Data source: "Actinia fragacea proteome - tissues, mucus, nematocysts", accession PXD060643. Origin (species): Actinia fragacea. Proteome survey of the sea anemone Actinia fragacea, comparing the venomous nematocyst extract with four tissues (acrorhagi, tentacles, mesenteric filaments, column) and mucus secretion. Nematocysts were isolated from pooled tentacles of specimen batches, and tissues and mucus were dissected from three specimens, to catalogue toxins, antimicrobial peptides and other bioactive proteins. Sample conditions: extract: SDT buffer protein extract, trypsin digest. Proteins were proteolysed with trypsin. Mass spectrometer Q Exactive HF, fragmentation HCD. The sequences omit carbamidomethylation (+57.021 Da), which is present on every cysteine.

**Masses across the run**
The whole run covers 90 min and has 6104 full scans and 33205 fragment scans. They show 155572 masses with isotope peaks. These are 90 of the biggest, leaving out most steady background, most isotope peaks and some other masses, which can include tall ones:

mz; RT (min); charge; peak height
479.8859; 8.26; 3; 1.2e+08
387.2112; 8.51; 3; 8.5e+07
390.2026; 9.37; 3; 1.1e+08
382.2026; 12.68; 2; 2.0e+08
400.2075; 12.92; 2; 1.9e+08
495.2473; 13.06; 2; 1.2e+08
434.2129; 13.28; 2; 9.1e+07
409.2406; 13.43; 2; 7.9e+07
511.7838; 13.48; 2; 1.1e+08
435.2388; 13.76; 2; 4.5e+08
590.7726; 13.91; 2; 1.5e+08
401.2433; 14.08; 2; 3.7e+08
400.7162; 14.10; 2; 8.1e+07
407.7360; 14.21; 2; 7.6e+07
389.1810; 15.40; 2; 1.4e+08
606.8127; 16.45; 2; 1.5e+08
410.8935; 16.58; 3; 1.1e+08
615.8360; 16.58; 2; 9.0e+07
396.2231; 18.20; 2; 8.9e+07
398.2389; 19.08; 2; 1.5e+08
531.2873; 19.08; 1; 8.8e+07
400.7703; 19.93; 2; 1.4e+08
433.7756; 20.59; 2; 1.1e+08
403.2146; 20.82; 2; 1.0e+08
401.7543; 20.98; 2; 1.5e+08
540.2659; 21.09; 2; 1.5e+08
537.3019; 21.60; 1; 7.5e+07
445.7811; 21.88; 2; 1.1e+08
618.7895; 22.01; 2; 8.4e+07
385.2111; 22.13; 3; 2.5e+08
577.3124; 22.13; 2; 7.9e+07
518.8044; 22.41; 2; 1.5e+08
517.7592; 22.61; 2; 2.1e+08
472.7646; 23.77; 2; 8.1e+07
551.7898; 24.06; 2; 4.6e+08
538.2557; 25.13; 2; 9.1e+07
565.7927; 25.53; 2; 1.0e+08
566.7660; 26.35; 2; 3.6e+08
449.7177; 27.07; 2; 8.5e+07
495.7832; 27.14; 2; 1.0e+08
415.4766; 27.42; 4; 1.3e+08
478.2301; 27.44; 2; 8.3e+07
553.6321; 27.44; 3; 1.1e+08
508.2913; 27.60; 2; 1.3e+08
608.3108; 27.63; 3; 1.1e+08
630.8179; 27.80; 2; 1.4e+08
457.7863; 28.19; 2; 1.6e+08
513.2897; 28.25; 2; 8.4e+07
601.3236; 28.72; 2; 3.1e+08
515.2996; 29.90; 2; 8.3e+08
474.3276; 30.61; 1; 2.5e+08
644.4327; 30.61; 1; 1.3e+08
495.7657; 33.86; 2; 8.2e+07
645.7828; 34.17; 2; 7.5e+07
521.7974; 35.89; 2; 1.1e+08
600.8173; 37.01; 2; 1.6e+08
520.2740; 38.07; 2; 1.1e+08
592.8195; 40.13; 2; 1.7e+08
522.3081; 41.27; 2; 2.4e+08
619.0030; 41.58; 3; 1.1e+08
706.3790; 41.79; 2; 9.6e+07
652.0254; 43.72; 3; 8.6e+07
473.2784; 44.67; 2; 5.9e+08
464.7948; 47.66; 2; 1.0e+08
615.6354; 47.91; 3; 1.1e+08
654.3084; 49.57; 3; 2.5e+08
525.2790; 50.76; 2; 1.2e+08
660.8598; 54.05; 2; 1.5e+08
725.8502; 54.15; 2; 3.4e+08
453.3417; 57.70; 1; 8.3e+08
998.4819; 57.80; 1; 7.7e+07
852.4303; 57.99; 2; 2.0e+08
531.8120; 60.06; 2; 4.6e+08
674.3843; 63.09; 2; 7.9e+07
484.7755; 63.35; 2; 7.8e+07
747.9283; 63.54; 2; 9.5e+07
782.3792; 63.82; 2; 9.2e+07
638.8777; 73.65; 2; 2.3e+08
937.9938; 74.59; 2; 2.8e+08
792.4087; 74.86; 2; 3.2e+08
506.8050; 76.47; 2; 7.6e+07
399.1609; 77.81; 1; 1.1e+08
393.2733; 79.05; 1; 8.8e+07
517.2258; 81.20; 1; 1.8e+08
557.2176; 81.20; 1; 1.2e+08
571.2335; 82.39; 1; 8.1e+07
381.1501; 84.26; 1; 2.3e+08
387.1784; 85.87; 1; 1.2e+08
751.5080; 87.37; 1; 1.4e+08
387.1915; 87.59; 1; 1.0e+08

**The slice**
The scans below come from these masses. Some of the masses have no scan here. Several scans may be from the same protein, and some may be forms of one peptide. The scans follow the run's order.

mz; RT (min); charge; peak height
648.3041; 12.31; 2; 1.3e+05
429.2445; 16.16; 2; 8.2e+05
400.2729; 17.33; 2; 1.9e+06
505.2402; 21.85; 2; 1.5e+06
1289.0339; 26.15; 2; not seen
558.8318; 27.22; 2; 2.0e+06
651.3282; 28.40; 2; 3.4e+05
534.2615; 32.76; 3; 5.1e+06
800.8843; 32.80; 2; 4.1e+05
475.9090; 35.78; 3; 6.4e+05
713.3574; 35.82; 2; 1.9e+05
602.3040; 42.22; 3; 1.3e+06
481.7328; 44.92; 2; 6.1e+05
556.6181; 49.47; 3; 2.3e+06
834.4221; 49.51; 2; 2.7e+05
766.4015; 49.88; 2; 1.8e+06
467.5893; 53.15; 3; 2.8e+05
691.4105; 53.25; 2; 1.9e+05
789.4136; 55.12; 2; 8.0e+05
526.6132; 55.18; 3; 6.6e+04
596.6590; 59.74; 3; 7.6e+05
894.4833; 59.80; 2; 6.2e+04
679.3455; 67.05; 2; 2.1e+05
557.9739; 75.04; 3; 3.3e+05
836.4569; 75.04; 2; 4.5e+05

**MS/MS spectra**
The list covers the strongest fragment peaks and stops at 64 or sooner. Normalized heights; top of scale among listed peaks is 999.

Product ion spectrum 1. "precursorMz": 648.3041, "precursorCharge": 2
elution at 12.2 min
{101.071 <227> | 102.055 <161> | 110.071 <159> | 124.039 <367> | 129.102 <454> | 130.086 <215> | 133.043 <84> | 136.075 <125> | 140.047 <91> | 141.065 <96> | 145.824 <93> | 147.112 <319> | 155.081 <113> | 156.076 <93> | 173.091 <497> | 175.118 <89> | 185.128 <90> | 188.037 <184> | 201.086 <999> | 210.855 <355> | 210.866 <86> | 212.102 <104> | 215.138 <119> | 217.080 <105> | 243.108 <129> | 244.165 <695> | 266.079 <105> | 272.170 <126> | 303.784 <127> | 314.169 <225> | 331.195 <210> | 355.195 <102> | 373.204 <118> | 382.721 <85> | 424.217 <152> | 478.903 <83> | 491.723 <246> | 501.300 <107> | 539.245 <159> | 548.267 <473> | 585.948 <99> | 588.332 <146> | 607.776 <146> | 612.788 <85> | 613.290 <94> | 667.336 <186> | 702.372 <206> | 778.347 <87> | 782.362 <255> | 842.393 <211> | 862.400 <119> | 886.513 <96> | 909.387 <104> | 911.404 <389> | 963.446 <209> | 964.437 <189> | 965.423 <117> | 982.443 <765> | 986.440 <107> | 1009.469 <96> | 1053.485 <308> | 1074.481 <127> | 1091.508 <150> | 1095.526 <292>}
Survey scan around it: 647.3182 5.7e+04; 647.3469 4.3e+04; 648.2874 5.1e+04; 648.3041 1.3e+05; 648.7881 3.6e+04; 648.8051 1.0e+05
Candidate peptides:
1. AEIAEDKDNYK (0.99)
Identified fragments: 102.055 -> immonium E | 129.102 -> y1-H2O | 130.086 -> y1-NH3 | 136.075 -> immonium Y | 147.112 -> y1 | 173.091 -> a2 | 185.128 -> int(IA) | 201.086 -> b2 | 314.169 -> b3 | 424.217 -> y3 | 491.723 -> y8^2 | 539.245 -> y4 | 548.267 -> y9^2 | 612.788 -> y10^2 | 613.290 -> y10^2+i | 667.336 -> y5 | 782.362 -> y6 | 911.404 -> y7 | 964.437 -> y8-H2O | 965.423 -> y8-NH3 | 982.443 -> y8 | 986.440 -> b9 | 1095.526 -> y9

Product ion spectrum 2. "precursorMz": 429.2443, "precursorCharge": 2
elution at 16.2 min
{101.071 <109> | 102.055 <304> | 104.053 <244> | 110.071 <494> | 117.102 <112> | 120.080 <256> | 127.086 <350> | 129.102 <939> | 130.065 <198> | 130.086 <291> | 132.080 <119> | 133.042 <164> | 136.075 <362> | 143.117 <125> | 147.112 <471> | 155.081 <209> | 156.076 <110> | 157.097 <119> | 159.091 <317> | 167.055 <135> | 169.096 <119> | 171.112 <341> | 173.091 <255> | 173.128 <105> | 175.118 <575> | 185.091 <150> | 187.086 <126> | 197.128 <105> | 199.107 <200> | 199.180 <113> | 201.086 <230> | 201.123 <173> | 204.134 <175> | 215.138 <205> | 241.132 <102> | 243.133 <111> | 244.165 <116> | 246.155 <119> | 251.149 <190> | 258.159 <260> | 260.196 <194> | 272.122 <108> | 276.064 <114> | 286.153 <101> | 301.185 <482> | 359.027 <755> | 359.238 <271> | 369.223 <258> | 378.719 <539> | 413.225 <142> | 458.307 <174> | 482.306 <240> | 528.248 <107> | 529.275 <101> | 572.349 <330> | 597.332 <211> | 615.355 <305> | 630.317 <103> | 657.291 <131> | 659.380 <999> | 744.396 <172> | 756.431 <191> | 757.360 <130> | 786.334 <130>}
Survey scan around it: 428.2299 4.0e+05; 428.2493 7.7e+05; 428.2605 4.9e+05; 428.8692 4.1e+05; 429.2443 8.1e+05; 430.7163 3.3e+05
Candidate peptides:
1. TPSNVLAR (0.99)
Identified fragments: 171.112 -> a2 | 175.118 -> y1 | 199.107 -> b2 | 246.155 -> y2 | 359.238 -> y3 | 378.719 -> y7^2 | 458.307 -> y4 | 572.349 -> y5 | 659.380 -> y6 | 756.431 -> y7

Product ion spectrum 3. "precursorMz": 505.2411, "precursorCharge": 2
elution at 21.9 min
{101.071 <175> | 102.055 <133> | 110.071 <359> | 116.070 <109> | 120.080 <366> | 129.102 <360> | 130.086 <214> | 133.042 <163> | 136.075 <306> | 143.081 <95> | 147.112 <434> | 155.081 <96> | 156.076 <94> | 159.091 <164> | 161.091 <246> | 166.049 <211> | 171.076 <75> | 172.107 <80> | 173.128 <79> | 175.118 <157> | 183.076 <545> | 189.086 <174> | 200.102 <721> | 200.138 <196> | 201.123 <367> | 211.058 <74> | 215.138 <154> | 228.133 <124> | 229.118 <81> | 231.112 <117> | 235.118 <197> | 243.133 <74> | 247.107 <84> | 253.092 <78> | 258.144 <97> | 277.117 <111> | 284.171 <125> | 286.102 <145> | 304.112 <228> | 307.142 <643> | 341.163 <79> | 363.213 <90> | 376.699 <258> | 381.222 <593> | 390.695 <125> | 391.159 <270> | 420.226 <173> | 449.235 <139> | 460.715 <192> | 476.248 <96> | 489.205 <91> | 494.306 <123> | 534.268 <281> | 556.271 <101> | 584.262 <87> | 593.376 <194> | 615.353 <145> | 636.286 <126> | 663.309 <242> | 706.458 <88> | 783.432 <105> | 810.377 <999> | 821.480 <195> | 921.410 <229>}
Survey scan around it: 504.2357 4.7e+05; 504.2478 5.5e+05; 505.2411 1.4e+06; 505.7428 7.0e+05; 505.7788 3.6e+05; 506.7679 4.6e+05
Candidate peptides:
1. AQFENLCK (0.99)
Identified fragments: 101.071 -> immonium Q | 102.055 -> immonium E | 120.080 -> immonium F | 129.102 -> y1-H2O | 130.086 -> y1-NH3 | 133.042 -> immonium C(cam) | 147.112 -> y1 | 172.107 -> a2 | 183.076 -> b2-NH3 | 200.102 -> b2 | 307.142 -> y2 | 391.159 -> int(FEN) | 420.226 -> y3 | 460.715 -> y7-H2O^2 | 534.268 -> y4 | 663.309 -> y5 | 810.377 -> y6 | 921.410 -> y7-NH3

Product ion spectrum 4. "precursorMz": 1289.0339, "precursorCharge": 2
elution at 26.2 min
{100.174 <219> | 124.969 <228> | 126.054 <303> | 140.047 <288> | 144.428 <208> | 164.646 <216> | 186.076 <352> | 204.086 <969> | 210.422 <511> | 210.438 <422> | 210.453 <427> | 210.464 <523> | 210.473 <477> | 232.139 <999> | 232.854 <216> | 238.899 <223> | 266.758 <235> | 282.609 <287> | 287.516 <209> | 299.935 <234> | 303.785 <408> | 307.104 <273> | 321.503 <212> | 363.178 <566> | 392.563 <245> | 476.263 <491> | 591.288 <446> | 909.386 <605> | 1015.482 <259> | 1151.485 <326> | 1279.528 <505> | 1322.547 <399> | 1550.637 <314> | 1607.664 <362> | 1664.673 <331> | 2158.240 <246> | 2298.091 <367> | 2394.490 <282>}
Candidate peptides: unidentified

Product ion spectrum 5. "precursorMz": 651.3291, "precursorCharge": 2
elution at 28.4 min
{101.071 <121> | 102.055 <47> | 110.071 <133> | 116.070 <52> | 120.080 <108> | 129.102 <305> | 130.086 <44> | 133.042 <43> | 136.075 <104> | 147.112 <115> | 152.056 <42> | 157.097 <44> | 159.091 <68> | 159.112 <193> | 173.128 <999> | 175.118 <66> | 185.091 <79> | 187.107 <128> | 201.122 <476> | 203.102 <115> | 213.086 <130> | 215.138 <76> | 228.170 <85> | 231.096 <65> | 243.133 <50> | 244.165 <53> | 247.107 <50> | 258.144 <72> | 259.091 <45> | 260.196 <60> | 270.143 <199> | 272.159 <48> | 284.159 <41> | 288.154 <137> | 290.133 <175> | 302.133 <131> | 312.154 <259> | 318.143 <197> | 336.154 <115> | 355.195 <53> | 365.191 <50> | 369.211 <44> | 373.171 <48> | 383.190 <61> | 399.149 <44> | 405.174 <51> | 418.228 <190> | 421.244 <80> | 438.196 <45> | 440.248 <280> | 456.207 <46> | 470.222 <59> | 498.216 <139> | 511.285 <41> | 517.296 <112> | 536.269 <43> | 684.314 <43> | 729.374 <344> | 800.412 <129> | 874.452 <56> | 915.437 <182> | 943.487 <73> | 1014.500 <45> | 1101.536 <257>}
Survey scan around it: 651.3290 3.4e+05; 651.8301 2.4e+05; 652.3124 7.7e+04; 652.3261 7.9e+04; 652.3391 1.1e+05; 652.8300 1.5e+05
Candidate peptides:
1. TVSVDAPDVKPSS (0.98)
Identified fragments: 157.097 -> int(PS-CO) | 159.112 -> int(VS-CO) | 173.128 -> a2 | 185.091 -> int(PS) | 187.107 -> int(VS) | 201.122 -> b2 | 213.086 -> int(PD) | 228.170 -> int(VK) | 270.143 -> b3-H2O | 288.154 -> b3 | 290.133 -> y3 | 302.133 -> int(SVD) | 312.154 -> int(PDV) | 365.191 -> y7^2 | 369.211 -> b4-H2O | 373.171 -> int(SVDA) | 383.190 -> int(VDAP) | 399.149 -> int(DAPD) | 418.228 -> y4 | 440.248 -> int(PDVK) | 517.296 -> y5 | 729.374 -> y7 | 800.412 -> y8 | 915.437 -> y9 | 1014.500 -> y10 | 1101.536 -> y11

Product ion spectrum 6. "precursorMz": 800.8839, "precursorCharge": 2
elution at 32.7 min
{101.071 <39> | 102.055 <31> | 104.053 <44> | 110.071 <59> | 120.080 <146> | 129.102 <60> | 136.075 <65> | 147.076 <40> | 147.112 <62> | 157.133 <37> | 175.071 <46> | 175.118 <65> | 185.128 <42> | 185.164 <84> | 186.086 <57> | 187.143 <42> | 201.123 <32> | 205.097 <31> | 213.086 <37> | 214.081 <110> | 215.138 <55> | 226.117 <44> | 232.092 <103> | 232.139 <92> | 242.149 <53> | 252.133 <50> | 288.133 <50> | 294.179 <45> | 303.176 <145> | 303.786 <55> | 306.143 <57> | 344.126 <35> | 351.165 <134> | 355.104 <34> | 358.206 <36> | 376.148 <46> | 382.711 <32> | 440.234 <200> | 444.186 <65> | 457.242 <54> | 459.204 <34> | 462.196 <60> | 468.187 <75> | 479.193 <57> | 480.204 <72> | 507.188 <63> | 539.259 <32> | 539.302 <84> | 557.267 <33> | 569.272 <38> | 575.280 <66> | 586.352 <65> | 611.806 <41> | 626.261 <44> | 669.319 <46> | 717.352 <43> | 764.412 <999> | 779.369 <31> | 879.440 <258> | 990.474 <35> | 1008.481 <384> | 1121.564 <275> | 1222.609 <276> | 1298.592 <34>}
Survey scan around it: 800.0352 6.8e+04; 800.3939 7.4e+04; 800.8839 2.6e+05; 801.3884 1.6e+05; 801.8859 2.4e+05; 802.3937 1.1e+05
Candidate peptides:
1. SSGFTLEDPQVHAGR (0.99)
Identified fragments: 101.071 -> immonium Q | 102.055 -> immonium E | 110.071 -> immonium H | 120.080 -> immonium F | 147.076 -> a2 | 175.071 -> b2 | 175.118 -> y1 | 187.143 -> int(TL-CO) | 205.097 -> int(GF) | 213.086 -> int(DP) | 214.081 -> b3-H2O | 215.138 -> int(TL) | 226.117 -> int(PQ) | 232.092 -> b3 | 232.139 -> y2 | 288.133 -> int(GFT-H2O) | 303.176 -> y3 | 306.143 -> int(GFT) | 382.711 -> y7^2 | 440.234 -> y4 | 459.204 -> int(TLED) | 462.196 -> b5-H2O | 480.204 -> b5 | 539.302 -> y5 | 575.280 -> b6-H2O | 611.806 -> y11^2 | 764.412 -> y7 | 879.440 -> y8 | 990.474 -> y9-H2O | 1008.481 -> y9 | 1121.564 -> y10 | 1222.609 -> y11 | 1298.592 -> b12

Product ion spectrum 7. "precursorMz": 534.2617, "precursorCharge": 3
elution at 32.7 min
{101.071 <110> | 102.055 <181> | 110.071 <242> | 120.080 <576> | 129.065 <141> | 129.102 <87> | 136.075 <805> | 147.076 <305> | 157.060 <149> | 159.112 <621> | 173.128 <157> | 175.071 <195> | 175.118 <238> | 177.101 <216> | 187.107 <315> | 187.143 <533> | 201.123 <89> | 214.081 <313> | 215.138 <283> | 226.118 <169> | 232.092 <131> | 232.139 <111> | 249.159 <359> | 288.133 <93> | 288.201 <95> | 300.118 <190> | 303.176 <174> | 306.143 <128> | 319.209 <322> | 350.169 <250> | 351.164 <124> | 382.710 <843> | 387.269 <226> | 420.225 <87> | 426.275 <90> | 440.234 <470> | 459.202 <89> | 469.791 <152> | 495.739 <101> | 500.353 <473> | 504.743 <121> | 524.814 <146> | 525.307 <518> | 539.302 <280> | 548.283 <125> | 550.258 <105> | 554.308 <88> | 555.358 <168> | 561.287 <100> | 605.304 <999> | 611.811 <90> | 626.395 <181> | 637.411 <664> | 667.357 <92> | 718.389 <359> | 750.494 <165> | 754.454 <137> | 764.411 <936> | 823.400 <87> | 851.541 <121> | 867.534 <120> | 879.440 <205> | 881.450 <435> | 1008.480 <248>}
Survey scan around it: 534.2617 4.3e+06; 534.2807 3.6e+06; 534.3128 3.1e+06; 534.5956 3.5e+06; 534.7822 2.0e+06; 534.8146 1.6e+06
Same neutral mass as scan 6, in a different charge state and at about the same time. Recurring here: that scan's y3, y4, y5, y7, y7^2, y8, y9 and y11^2.
Candidate peptides:
1. SSGFTLEDPQVHAGR (0.99)
Identified fragments: 101.071 -> immonium Q | 102.055 -> immonium E | 110.071 -> immonium H | 120.080 -> immonium F | 147.076 -> a2 | 157.060 -> b2-H2O | 175.071 -> b2 | 175.118 -> y1 | 214.081 -> b3-H2O | 232.092 -> b3 | 232.139 -> y2 | 288.133 -> int(GFT-H2O) | 303.176 -> y3 | 306.143 -> int(GFT) | 382.710 -> y7^2 | 440.234 -> y4 | 495.739 -> y9-H2O^2 | 504.743 -> y9^2 | 539.302 -> y5 | 561.287 -> y10^2 | 611.811 -> y11^2 | 667.357 -> y6 | 764.411 -> y7 | 879.440 -> y8 | 1008.480 -> y9

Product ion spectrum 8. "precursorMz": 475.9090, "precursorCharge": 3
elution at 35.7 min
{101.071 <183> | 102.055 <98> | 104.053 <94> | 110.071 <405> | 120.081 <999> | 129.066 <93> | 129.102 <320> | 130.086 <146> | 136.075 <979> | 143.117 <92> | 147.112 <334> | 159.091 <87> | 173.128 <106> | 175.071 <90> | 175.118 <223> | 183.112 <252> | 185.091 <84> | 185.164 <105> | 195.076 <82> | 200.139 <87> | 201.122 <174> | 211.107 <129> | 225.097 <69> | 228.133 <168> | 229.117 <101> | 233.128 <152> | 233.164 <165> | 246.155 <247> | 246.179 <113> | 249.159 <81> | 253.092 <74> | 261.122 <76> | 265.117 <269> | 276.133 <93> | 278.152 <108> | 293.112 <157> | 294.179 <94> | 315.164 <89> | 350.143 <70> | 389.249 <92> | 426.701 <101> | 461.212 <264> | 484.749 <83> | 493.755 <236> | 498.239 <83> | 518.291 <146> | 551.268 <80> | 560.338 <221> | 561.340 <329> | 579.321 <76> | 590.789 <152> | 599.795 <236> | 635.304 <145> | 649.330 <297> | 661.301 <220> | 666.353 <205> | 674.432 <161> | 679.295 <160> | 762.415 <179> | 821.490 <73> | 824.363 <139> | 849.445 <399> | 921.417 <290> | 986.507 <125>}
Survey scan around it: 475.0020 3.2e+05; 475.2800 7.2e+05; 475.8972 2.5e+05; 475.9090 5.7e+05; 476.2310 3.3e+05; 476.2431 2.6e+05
Candidate peptides:
1. INPDHSIMETLR (0.99)
Identified fragments: 102.055 -> immonium E | 104.053 -> immonium M | 110.071 -> immonium H | 175.118 -> y1 | 200.139 -> a2 | 211.107 -> b2-NH3 | 228.133 -> b2 | 350.143 -> int(PDH) | 389.249 -> y3 | 484.749 -> y8-H2O^2 | 493.755 -> y8^2 | 518.291 -> y4 | 551.268 -> y9^2 | 590.789 -> y10-H2O^2 | 599.795 -> y10^2 | 649.330 -> y5 | 762.415 -> y6 | 849.445 -> y7 | 986.507 -> y8

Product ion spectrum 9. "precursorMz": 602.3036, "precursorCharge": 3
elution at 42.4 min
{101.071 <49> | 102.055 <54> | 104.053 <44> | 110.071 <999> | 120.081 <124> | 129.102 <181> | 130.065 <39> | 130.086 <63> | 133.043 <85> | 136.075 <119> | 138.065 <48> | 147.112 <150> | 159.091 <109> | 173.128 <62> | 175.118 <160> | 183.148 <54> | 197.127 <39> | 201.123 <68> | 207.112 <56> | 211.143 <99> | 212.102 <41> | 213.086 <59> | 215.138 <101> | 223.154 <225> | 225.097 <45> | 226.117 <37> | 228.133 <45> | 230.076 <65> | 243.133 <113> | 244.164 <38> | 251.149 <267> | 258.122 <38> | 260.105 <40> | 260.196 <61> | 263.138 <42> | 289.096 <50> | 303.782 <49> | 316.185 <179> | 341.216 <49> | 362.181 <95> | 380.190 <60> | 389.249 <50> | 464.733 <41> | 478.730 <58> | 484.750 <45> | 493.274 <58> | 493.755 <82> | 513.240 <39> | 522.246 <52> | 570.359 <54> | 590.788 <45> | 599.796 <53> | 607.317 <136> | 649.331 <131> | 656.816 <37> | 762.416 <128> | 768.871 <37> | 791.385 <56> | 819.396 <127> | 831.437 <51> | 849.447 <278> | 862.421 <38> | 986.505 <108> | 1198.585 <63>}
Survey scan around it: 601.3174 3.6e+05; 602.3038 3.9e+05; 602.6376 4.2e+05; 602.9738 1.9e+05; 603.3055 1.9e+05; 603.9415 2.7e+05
Relative to scan 8, the neutral mass is about 379.18 Da heavier. The peaks in common include that scan's y1, y3, y5, y6, y7, y8, y8^2 and y10^2. Shifted by that mass: scan 8's b2 to 607.317 (b5 here).
Candidate peptides:
1. HLEINPDHSIMETLR (0.99)
Identified fragments: 102.055 -> immonium E | 104.053 -> immonium M | 110.071 -> immonium H | 173.128 -> int(SI-CO) | 175.118 -> y1 | 197.127 -> int(TL-H2O) | 201.123 -> int(SI) | 212.102 -> int(NP) | 213.086 -> int(PD) | 215.138 -> int(TL) | 223.154 -> a2 | 225.097 -> int(HS) | 228.133 -> int(IN) | 243.133 -> int(LE) | 251.149 -> b2 | 362.181 -> b3-H2O | 380.190 -> b3 | 389.249 -> y3 | 478.730 -> b8^2 | 484.750 -> y8-H2O^2 | 493.274 -> b4 | 493.755 -> y8^2 | 513.240 -> b9-H2O^2 | 522.246 -> b9^2 | 590.788 -> y10-H2O^2 | 599.796 -> y10^2 | 607.317 -> b5 | 649.331 -> y5 | 656.816 -> y11^2 | 762.416 -> y6 | 768.871 -> y13-H2O^2 | 819.396 -> b7 | 831.437 -> y7-H2O | 849.447 -> y7 | 986.505 -> y8 | 1198.585 -> y10

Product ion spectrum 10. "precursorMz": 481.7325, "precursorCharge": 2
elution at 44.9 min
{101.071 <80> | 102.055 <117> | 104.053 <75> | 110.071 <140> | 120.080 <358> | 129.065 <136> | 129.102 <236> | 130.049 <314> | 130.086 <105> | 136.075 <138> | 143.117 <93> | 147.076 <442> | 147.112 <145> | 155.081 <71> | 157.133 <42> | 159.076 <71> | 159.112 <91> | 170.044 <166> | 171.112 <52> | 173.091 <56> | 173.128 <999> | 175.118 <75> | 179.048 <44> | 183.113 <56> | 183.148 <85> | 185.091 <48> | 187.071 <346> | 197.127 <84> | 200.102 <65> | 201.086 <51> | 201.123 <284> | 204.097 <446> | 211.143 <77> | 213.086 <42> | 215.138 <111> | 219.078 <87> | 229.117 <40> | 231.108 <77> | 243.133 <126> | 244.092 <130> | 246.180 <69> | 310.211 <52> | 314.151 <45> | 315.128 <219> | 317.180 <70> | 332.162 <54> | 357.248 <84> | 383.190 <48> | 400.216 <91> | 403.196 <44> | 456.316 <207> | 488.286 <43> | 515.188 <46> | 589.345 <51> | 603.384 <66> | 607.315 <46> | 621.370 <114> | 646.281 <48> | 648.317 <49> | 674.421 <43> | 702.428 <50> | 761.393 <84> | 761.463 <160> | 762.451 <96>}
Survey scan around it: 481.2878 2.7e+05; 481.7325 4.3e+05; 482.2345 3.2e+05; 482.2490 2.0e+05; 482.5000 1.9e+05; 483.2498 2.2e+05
Candidate peptides:
1. AGADISMIGQ (0.99)
Identified fragments: 101.071 -> a2 | 104.053 -> immonium M | 129.065 -> b2 | 130.049 -> y1-NH3 | 147.076 -> y1 | 187.071 -> y2-NH3 | 200.102 -> b3 | 204.097 -> y2 | 244.092 -> int(GAD) | 314.151 -> int(ISM-H2O) | 315.128 -> b4 | 317.180 -> y3 | 332.162 -> int(ISM) | 646.281 -> b7

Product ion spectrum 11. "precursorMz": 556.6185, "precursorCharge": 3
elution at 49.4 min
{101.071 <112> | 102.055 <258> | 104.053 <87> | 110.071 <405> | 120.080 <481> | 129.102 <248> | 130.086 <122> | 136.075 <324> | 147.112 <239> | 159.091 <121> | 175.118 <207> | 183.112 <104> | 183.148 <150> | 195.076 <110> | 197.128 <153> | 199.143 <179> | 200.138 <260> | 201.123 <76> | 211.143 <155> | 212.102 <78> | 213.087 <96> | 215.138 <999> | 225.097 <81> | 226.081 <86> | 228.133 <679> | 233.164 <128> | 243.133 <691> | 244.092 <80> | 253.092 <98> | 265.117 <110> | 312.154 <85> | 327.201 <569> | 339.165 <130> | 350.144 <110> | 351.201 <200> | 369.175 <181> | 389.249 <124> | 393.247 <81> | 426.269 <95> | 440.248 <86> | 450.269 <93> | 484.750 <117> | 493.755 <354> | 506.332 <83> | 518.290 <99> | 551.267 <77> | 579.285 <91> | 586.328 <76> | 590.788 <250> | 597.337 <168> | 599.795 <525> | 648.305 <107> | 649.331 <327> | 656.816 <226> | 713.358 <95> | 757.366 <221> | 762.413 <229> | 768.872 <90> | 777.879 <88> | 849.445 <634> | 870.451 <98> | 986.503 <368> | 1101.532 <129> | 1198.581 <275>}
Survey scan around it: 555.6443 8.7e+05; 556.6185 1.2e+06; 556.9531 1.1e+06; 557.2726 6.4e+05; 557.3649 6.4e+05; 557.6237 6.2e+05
Against scan 9, the neutral mass is about 137.06 Da lighter. Recurring here: scan 9's y5, y6, y7, y8, y8^2, y10, y10^2 and y11^2. Shifted by that mass: scan 9's b3 to 243.133 (b2 here).
Candidate peptides:
1. LEINPDHSIMETLR (0.99)
Identified fragments: 102.055 -> immonium E | 104.053 -> immonium M | 110.071 -> immonium H | 175.118 -> y1 | 183.112 -> int(SI-H2O) | 200.138 -> int(IN-CO) | 201.123 -> int(SI) | 212.102 -> int(NP) | 213.087 -> int(PD) | 215.138 -> a2 | 225.097 -> int(HS) | 228.133 -> int(IN) | 243.133 -> b2 | 253.092 -> int(DH) | 350.144 -> int(PDH) | 389.249 -> y3 | 484.750 -> y8-H2O^2 | 493.755 -> y8^2 | 518.290 -> y4 | 551.267 -> y9^2 | 590.788 -> y10-H2O^2 | 599.795 -> y10^2 | 648.305 -> y11-NH3^2 | 649.331 -> y5 | 656.816 -> y11^2 | 713.358 -> y12^2 | 762.413 -> y6 | 768.872 -> y13-H2O^2 | 777.879 -> y13^2 | 849.445 -> y7 | 986.503 -> y8 | 1101.532 -> y9 | 1198.581 -> y10

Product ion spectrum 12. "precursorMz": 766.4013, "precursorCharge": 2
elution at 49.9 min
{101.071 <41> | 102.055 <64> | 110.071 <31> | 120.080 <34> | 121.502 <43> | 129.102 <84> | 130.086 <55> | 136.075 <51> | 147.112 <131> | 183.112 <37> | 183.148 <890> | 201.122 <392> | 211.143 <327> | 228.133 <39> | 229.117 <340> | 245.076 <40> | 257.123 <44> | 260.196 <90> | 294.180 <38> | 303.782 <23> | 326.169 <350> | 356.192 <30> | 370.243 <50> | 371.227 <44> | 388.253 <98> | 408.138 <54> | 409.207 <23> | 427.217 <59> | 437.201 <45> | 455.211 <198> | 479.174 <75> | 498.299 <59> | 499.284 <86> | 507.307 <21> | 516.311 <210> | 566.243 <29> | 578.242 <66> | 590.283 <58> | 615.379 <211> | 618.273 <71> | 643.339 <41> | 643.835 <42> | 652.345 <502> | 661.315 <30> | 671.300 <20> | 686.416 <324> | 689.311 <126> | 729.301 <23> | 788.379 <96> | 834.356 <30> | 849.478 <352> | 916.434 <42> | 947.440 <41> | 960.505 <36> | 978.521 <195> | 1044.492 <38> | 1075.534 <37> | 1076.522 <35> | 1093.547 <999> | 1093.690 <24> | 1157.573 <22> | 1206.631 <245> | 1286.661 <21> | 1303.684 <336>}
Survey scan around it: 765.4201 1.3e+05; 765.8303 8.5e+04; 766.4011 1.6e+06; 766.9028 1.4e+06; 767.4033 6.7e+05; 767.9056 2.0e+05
Candidate peptides:
1. VEPIDEYAVQQLK (0.99)
Identified fragments: 101.071 -> immonium Q | 102.055 -> immonium E | 129.102 -> y1-H2O | 130.086 -> y1-NH3 | 136.075 -> immonium Y | 147.112 -> y1 | 183.148 -> int(PI-CO) | 201.122 -> a2 | 211.143 -> int(PI) | 228.133 -> int(VQ) | 229.117 -> b2 | 245.076 -> int(DE) | 257.123 -> int(QQ) | 260.196 -> y2 | 326.169 -> b3 | 356.192 -> int(VQQ) | 370.243 -> y3-H2O | 371.227 -> y3-NH3 | 388.253 -> y3 | 408.138 -> int(DEY) | 455.211 -> int(EPID) | 479.174 -> int(DEYA) | 498.299 -> y4-H2O | 499.284 -> y4-NH3 | 516.311 -> y4 | 615.379 -> y5 | 618.273 -> int(PIDEY) | 643.339 -> y11-H2O^2 | 643.835 -> y11-NH3^2 | 652.345 -> y11^2 | 686.416 -> y6 | 689.311 -> int(PIDEYA) | 849.478 -> y7 | 960.505 -> y8-H2O | 978.521 -> y8 | 1075.534 -> y9-H2O | 1076.522 -> y9-NH3 | 1093.547 -> y9 | 1206.631 -> y10 | 1286.661 -> y11-NH3 | 1303.684 -> y11

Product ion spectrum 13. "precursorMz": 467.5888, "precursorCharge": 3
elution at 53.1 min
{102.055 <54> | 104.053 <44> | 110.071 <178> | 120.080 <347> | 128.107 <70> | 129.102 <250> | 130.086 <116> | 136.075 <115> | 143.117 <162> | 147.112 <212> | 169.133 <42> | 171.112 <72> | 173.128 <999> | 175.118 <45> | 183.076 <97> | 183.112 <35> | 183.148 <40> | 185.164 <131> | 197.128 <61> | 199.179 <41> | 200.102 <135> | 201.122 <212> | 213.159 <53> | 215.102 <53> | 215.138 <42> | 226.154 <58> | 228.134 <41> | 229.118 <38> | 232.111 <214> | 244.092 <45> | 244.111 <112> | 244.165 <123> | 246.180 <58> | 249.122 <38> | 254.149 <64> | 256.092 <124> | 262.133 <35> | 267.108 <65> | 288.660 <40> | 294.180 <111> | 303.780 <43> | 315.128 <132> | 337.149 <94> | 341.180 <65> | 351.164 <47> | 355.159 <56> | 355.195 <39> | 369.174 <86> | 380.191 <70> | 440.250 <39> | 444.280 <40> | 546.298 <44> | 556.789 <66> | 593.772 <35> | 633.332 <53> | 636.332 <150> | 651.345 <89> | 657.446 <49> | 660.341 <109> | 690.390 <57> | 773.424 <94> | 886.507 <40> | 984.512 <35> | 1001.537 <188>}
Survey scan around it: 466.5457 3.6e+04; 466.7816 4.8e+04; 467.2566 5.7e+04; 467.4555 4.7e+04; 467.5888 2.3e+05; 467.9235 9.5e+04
Candidate peptides:
1. SIAQDLLNHYVK (0.99)
Identified fragments: 110.071 -> immonium H | 129.102 -> y1-H2O | 130.086 -> y1-NH3 | 136.075 -> immonium Y | 147.112 -> y1 | 173.128 -> a2 | 183.112 -> b2-H2O | 200.102 -> int(AQ) | 201.122 -> b2 | 228.134 -> int(LN) | 229.118 -> int(DL) | 244.092 -> int(QD) | 244.165 -> a3 | 246.180 -> y2 | 254.149 -> b3-H2O | 315.128 -> int(AQD) | 546.298 -> y4 | 556.789 -> y9-NH3^2 | 660.341 -> y5 | 773.424 -> y6 | 886.507 -> y7 | 984.512 -> y8-NH3 | 1001.537 -> y8

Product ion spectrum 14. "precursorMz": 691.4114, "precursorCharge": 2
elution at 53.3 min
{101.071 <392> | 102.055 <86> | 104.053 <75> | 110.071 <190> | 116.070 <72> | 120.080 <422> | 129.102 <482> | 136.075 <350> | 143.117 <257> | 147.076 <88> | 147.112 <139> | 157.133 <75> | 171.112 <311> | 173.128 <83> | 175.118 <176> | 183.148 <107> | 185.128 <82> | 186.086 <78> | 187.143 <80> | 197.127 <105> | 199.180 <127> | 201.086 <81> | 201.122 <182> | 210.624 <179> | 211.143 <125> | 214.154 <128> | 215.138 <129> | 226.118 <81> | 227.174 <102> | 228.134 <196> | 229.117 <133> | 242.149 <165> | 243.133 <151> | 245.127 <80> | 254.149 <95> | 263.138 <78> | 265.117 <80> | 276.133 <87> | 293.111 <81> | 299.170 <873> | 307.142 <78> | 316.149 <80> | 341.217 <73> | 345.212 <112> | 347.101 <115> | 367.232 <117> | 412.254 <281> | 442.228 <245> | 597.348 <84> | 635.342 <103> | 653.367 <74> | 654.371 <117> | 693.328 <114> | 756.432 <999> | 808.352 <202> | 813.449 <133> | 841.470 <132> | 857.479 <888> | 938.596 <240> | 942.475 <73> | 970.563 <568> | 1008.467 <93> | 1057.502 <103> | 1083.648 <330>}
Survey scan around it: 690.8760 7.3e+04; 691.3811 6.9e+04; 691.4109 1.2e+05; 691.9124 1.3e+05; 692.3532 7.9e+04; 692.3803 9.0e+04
Candidate peptides:
1. AVQLLTPSNVLAR (0.99)
Identified fragments: 101.071 -> immonium Q | 143.117 -> a2 | 171.112 -> b2 | 175.118 -> y1 | 299.170 -> b3 | 341.217 -> int(VQL) | 412.254 -> b4 | 597.348 -> y11-H2O^2 | 756.432 -> y7 | 857.479 -> y8 | 970.563 -> y9 | 1083.648 -> y10

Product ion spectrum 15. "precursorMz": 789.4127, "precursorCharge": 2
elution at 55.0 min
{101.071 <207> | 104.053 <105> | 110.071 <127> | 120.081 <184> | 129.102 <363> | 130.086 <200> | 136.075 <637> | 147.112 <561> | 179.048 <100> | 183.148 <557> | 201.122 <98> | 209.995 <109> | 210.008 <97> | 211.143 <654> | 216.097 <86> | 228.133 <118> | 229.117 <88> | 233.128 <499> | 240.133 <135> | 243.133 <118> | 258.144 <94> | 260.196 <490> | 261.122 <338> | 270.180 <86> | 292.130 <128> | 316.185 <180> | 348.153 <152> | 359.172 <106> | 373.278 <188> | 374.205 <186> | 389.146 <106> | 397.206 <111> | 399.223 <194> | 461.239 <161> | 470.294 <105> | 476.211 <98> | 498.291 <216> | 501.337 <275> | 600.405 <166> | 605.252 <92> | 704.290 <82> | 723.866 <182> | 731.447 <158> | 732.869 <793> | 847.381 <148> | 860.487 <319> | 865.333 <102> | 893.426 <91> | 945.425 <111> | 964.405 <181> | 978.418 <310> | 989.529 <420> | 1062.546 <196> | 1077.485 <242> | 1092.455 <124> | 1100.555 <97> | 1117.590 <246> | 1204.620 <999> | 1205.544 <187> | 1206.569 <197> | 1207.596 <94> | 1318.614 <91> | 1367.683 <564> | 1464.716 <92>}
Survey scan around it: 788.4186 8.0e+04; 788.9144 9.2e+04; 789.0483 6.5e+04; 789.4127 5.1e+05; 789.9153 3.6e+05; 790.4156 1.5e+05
Candidate peptides:
1. LPYSQEEMVQIIK (0.99)
Identified fragments: 101.071 -> immonium Q | 104.053 -> immonium M | 129.102 -> y1-H2O | 130.086 -> y1-NH3 | 136.075 -> immonium Y | 147.112 -> y1 | 183.148 -> a2 | 211.143 -> b2 | 216.097 -> int(SQ) | 228.133 -> int(VQ) | 233.128 -> int(PY-CO) | 260.196 -> y2 | 261.122 -> int(PY) | 348.153 -> int(PYS) | 359.172 -> int(MVQ) | 373.278 -> y3 | 374.205 -> b3 | 461.239 -> b4 | 476.211 -> int(PYSQ) | 501.337 -> y4 | 600.405 -> y5 | 605.252 -> int(PYSQE) | 723.866 -> y12-H2O^2 | 731.447 -> y6 | 732.869 -> y12^2 | 847.381 -> b7 | 860.487 -> y7 | 978.418 -> b8 | 989.529 -> y8 | 1077.485 -> b9 | 1100.555 -> y9-NH3 | 1117.590 -> y9 | 1204.620 -> y10 | 1205.544 -> b10 | 1367.683 -> y11

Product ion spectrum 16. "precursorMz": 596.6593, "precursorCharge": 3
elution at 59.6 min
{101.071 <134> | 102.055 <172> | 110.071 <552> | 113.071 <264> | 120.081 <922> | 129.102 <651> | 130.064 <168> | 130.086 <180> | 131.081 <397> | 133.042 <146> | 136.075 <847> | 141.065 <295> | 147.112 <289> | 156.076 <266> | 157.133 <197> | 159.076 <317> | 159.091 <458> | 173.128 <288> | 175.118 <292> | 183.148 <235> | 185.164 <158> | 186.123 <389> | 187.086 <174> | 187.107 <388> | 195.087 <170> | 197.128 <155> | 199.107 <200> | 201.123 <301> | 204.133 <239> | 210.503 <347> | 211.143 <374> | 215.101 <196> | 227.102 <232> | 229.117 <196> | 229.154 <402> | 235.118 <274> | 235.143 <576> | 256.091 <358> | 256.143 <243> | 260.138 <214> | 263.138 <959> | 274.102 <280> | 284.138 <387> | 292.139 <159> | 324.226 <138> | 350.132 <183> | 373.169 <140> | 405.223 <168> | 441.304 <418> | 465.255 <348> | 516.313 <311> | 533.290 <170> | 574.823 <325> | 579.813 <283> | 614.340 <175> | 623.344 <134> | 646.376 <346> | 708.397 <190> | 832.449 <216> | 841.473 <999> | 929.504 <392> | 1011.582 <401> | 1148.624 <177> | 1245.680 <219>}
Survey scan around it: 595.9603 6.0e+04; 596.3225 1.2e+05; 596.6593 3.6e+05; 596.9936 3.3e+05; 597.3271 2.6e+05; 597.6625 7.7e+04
Candidate peptides:
1. GTDVVAPHGIPLDLLDR (0.99)
Identified fragments: 110.071 -> immonium H | 131.081 -> a2 | 141.065 -> b2-H2O | 159.076 -> b2 | 175.118 -> y1 | 256.091 -> b3-H2O | 274.102 -> b3 | 292.139 -> int(PHG) | 324.226 -> int(IPL) | 373.169 -> b4 | 405.223 -> int(VAPH) | 516.313 -> y4 | 574.823 -> y10^2 | 614.340 -> y11-H2O^2 | 623.344 -> y11^2 | 708.397 -> y13^2 | 841.473 -> y7 | 1011.582 -> y9 | 1148.624 -> y10 | 1245.680 -> y11

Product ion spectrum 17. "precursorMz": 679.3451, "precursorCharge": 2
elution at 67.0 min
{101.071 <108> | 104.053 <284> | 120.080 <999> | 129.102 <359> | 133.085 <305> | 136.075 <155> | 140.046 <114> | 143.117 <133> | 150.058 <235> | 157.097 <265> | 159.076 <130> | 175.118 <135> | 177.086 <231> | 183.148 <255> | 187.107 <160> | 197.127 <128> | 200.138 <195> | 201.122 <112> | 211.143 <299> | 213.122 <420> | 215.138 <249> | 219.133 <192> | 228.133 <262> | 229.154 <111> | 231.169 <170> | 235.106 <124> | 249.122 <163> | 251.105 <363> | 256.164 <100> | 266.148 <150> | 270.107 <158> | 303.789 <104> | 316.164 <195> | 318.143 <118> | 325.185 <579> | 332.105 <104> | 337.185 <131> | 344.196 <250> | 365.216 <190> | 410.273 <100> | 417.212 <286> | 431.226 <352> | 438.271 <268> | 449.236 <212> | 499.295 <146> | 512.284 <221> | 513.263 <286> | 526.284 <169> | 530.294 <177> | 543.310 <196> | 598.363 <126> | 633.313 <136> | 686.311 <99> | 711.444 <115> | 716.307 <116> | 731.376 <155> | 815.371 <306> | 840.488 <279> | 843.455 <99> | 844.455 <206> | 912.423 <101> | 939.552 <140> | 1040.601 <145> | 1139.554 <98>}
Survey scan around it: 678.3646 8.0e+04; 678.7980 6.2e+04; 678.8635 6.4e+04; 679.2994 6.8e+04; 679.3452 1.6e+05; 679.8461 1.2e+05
Candidate peptides:
1. GVVDSEDLPLNIS (0.70)
Identified fragments: 129.102 -> a2 | 157.097 -> b2 | 201.122 -> y2-H2O | 219.133 -> y2 | 256.164 -> b3 | 526.284 -> y5-NH3 | 543.310 -> y5 | 815.371 -> b8 | 912.423 -> b9 | 1139.554 -> b11

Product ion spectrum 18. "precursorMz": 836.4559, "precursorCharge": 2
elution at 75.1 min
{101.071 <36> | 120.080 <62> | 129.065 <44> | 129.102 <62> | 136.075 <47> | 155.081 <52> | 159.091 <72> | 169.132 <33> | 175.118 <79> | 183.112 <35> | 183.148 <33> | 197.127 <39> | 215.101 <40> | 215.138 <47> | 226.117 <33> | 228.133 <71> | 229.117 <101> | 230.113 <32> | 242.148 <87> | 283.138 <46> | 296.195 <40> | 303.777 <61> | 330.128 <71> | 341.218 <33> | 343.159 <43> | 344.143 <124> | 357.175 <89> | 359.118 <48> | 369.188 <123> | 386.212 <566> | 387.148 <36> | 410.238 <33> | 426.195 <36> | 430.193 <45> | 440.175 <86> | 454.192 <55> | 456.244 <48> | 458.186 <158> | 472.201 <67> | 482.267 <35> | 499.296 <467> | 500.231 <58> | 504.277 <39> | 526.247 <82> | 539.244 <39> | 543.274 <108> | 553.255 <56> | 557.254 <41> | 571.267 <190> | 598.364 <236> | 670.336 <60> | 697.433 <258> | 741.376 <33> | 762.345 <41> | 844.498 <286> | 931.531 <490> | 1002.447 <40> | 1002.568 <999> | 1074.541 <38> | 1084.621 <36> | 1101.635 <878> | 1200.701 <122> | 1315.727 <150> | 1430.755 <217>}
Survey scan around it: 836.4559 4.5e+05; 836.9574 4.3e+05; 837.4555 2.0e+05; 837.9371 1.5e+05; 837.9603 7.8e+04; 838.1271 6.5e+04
Candidate peptides:
1. GAIDDVVASFVVLPNR (0.99)
Identified fragments: 101.071 -> a2 | 120.080 -> immonium F | 129.065 -> b2 | 175.118 -> y1 | 215.101 -> int(DV) | 229.117 -> int(ID) | 242.148 -> b3 | 330.128 -> int(DDV) | 344.143 -> int(IDD) | 357.175 -> b4 | 369.188 -> y3-NH3 | 386.212 -> y3 | 454.192 -> b5-H2O | 472.201 -> b5 | 482.267 -> y4-NH3 | 499.296 -> y4 | 543.274 -> a6 | 553.255 -> b6-H2O | 571.267 -> b6 | 598.364 -> y5 | 670.336 -> b7 | 697.433 -> y6 | 741.376 -> b8 | 844.498 -> y7 | 931.531 -> y8 | 1002.568 -> y9 | 1074.541 -> b11 | 1101.635 -> y10 | 1200.701 -> y11 | 1315.727 -> y12 | 1430.755 -> y13

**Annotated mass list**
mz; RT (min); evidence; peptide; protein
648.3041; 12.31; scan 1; AEIAEDKDNYK; Heat shock protein HSP 90-alpha-like (A0A6P8IJR4)
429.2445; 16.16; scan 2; TPSNVLAR; RuvB-like helicase (A0A6P8HIC3)
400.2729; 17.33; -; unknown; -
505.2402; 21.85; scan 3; AQFENLCK; Heat shock protein HSP 90-alpha-like (A0A6P8IJR4)
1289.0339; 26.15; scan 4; unknown; -
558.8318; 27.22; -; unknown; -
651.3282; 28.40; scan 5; TVSVDAPDVKPSS; Extended synaptotagmin-2-A-like isoform X1 (A0A6P8IIN0)
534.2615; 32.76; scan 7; SSGFTLEDPQVHAGR; Heat shock protein HSP 90-alpha-like (A0A6P8IJR4)
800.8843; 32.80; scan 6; SSGFTLEDPQVHAGR; Heat shock protein HSP 90-alpha-like (A0A6P8IJR4)
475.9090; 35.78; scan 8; INPDHSIMETLR; Heat shock protein HSP 90-alpha-like (A0A6P8IJR4)
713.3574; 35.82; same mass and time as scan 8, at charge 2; INPDHSIMETLR; Heat shock protein HSP 90-alpha-like (A0A6P8IJR4)
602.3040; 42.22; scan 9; HLEINPDHSIMETLR; Heat shock protein HSP 90-alpha-like (A0A6P8IJR4)
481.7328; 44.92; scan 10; AGADISMIGQ; Heat shock protein HSP 90-alpha-like (A0A6P8IJR4)
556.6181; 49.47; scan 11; LEINPDHSIMETLR; Heat shock protein HSP 90-alpha-like (A0A6P8IJR4)
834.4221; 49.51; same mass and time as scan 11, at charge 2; LEINPDHSIMETLR; Heat shock protein HSP 90-alpha-like (A0A6P8IJR4)
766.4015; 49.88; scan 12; VEPIDEYAVQQLK; Heat shock protein HSP 90-alpha-like (A0A6P8IJR4)
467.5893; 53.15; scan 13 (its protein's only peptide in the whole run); SIAQDLLNHYVK; Vacuolar protein sorting-associated protein 51 homolog (A0A6P8HNT4) (rests on one peptide)
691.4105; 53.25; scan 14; AVQLLTPSNVLAR; RuvB-like helicase (A0A6P8HIC3)
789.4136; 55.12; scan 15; LPYSQEEMVQIIK; RuvB-like helicase (A0A6P8HIC3)
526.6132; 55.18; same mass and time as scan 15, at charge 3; LPYSQEEMVQIIK; RuvB-like helicase (A0A6P8HIC3)
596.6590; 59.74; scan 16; GTDVVAPHGIPLDLLDR; RuvB-like helicase (A0A6P8HIC3)
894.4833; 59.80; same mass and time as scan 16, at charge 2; GTDVVAPHGIPLDLLDR; RuvB-like helicase (A0A6P8HIC3)
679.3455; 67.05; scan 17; GVVDSEDLPLNIS (uncertain); Heat shock protein HSP 90-alpha-like (A0A6P8IJR4), if the peptide is right
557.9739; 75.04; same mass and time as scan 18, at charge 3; GAIDDVVASFVVLPNR; Extended synaptotagmin-2-A-like isoform X1 (A0A6P8IIN0)
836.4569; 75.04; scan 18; GAIDDVVASFVVLPNR; Extended synaptotagmin-2-A-like isoform X1 (A0A6P8IIN0)

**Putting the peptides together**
- Scans 1, 3, 6, 7, 8, 9, 10, 11 and 12: 8 peptides of Heat shock protein HSP 90-alpha-like (LOC116301725, A0A6P8IJR4, Actinia tenebrosa). These scans cover residues 123-132, 419-429, 516-528, 560-567, 627-641 and 667-681 of its 728 residues. Scan 17 may belong here too.
- Scans 2, 14, 15 and 16: 4 peptides of RuvB-like helicase (LOC116289581, A0A6P8HIC3, Actinia tenebrosa). These scans cover residues 340-356, 363-375 and 405-417 of its 455 residues.
- Scans 5 and 18: 2 peptides of Extended synaptotagmin-2-A-like isoform X1 (LOC116301742, A0A6P8IIN0, Actinia tenebrosa). These scans cover residues 7-19 and 284-299 of its 772 residues.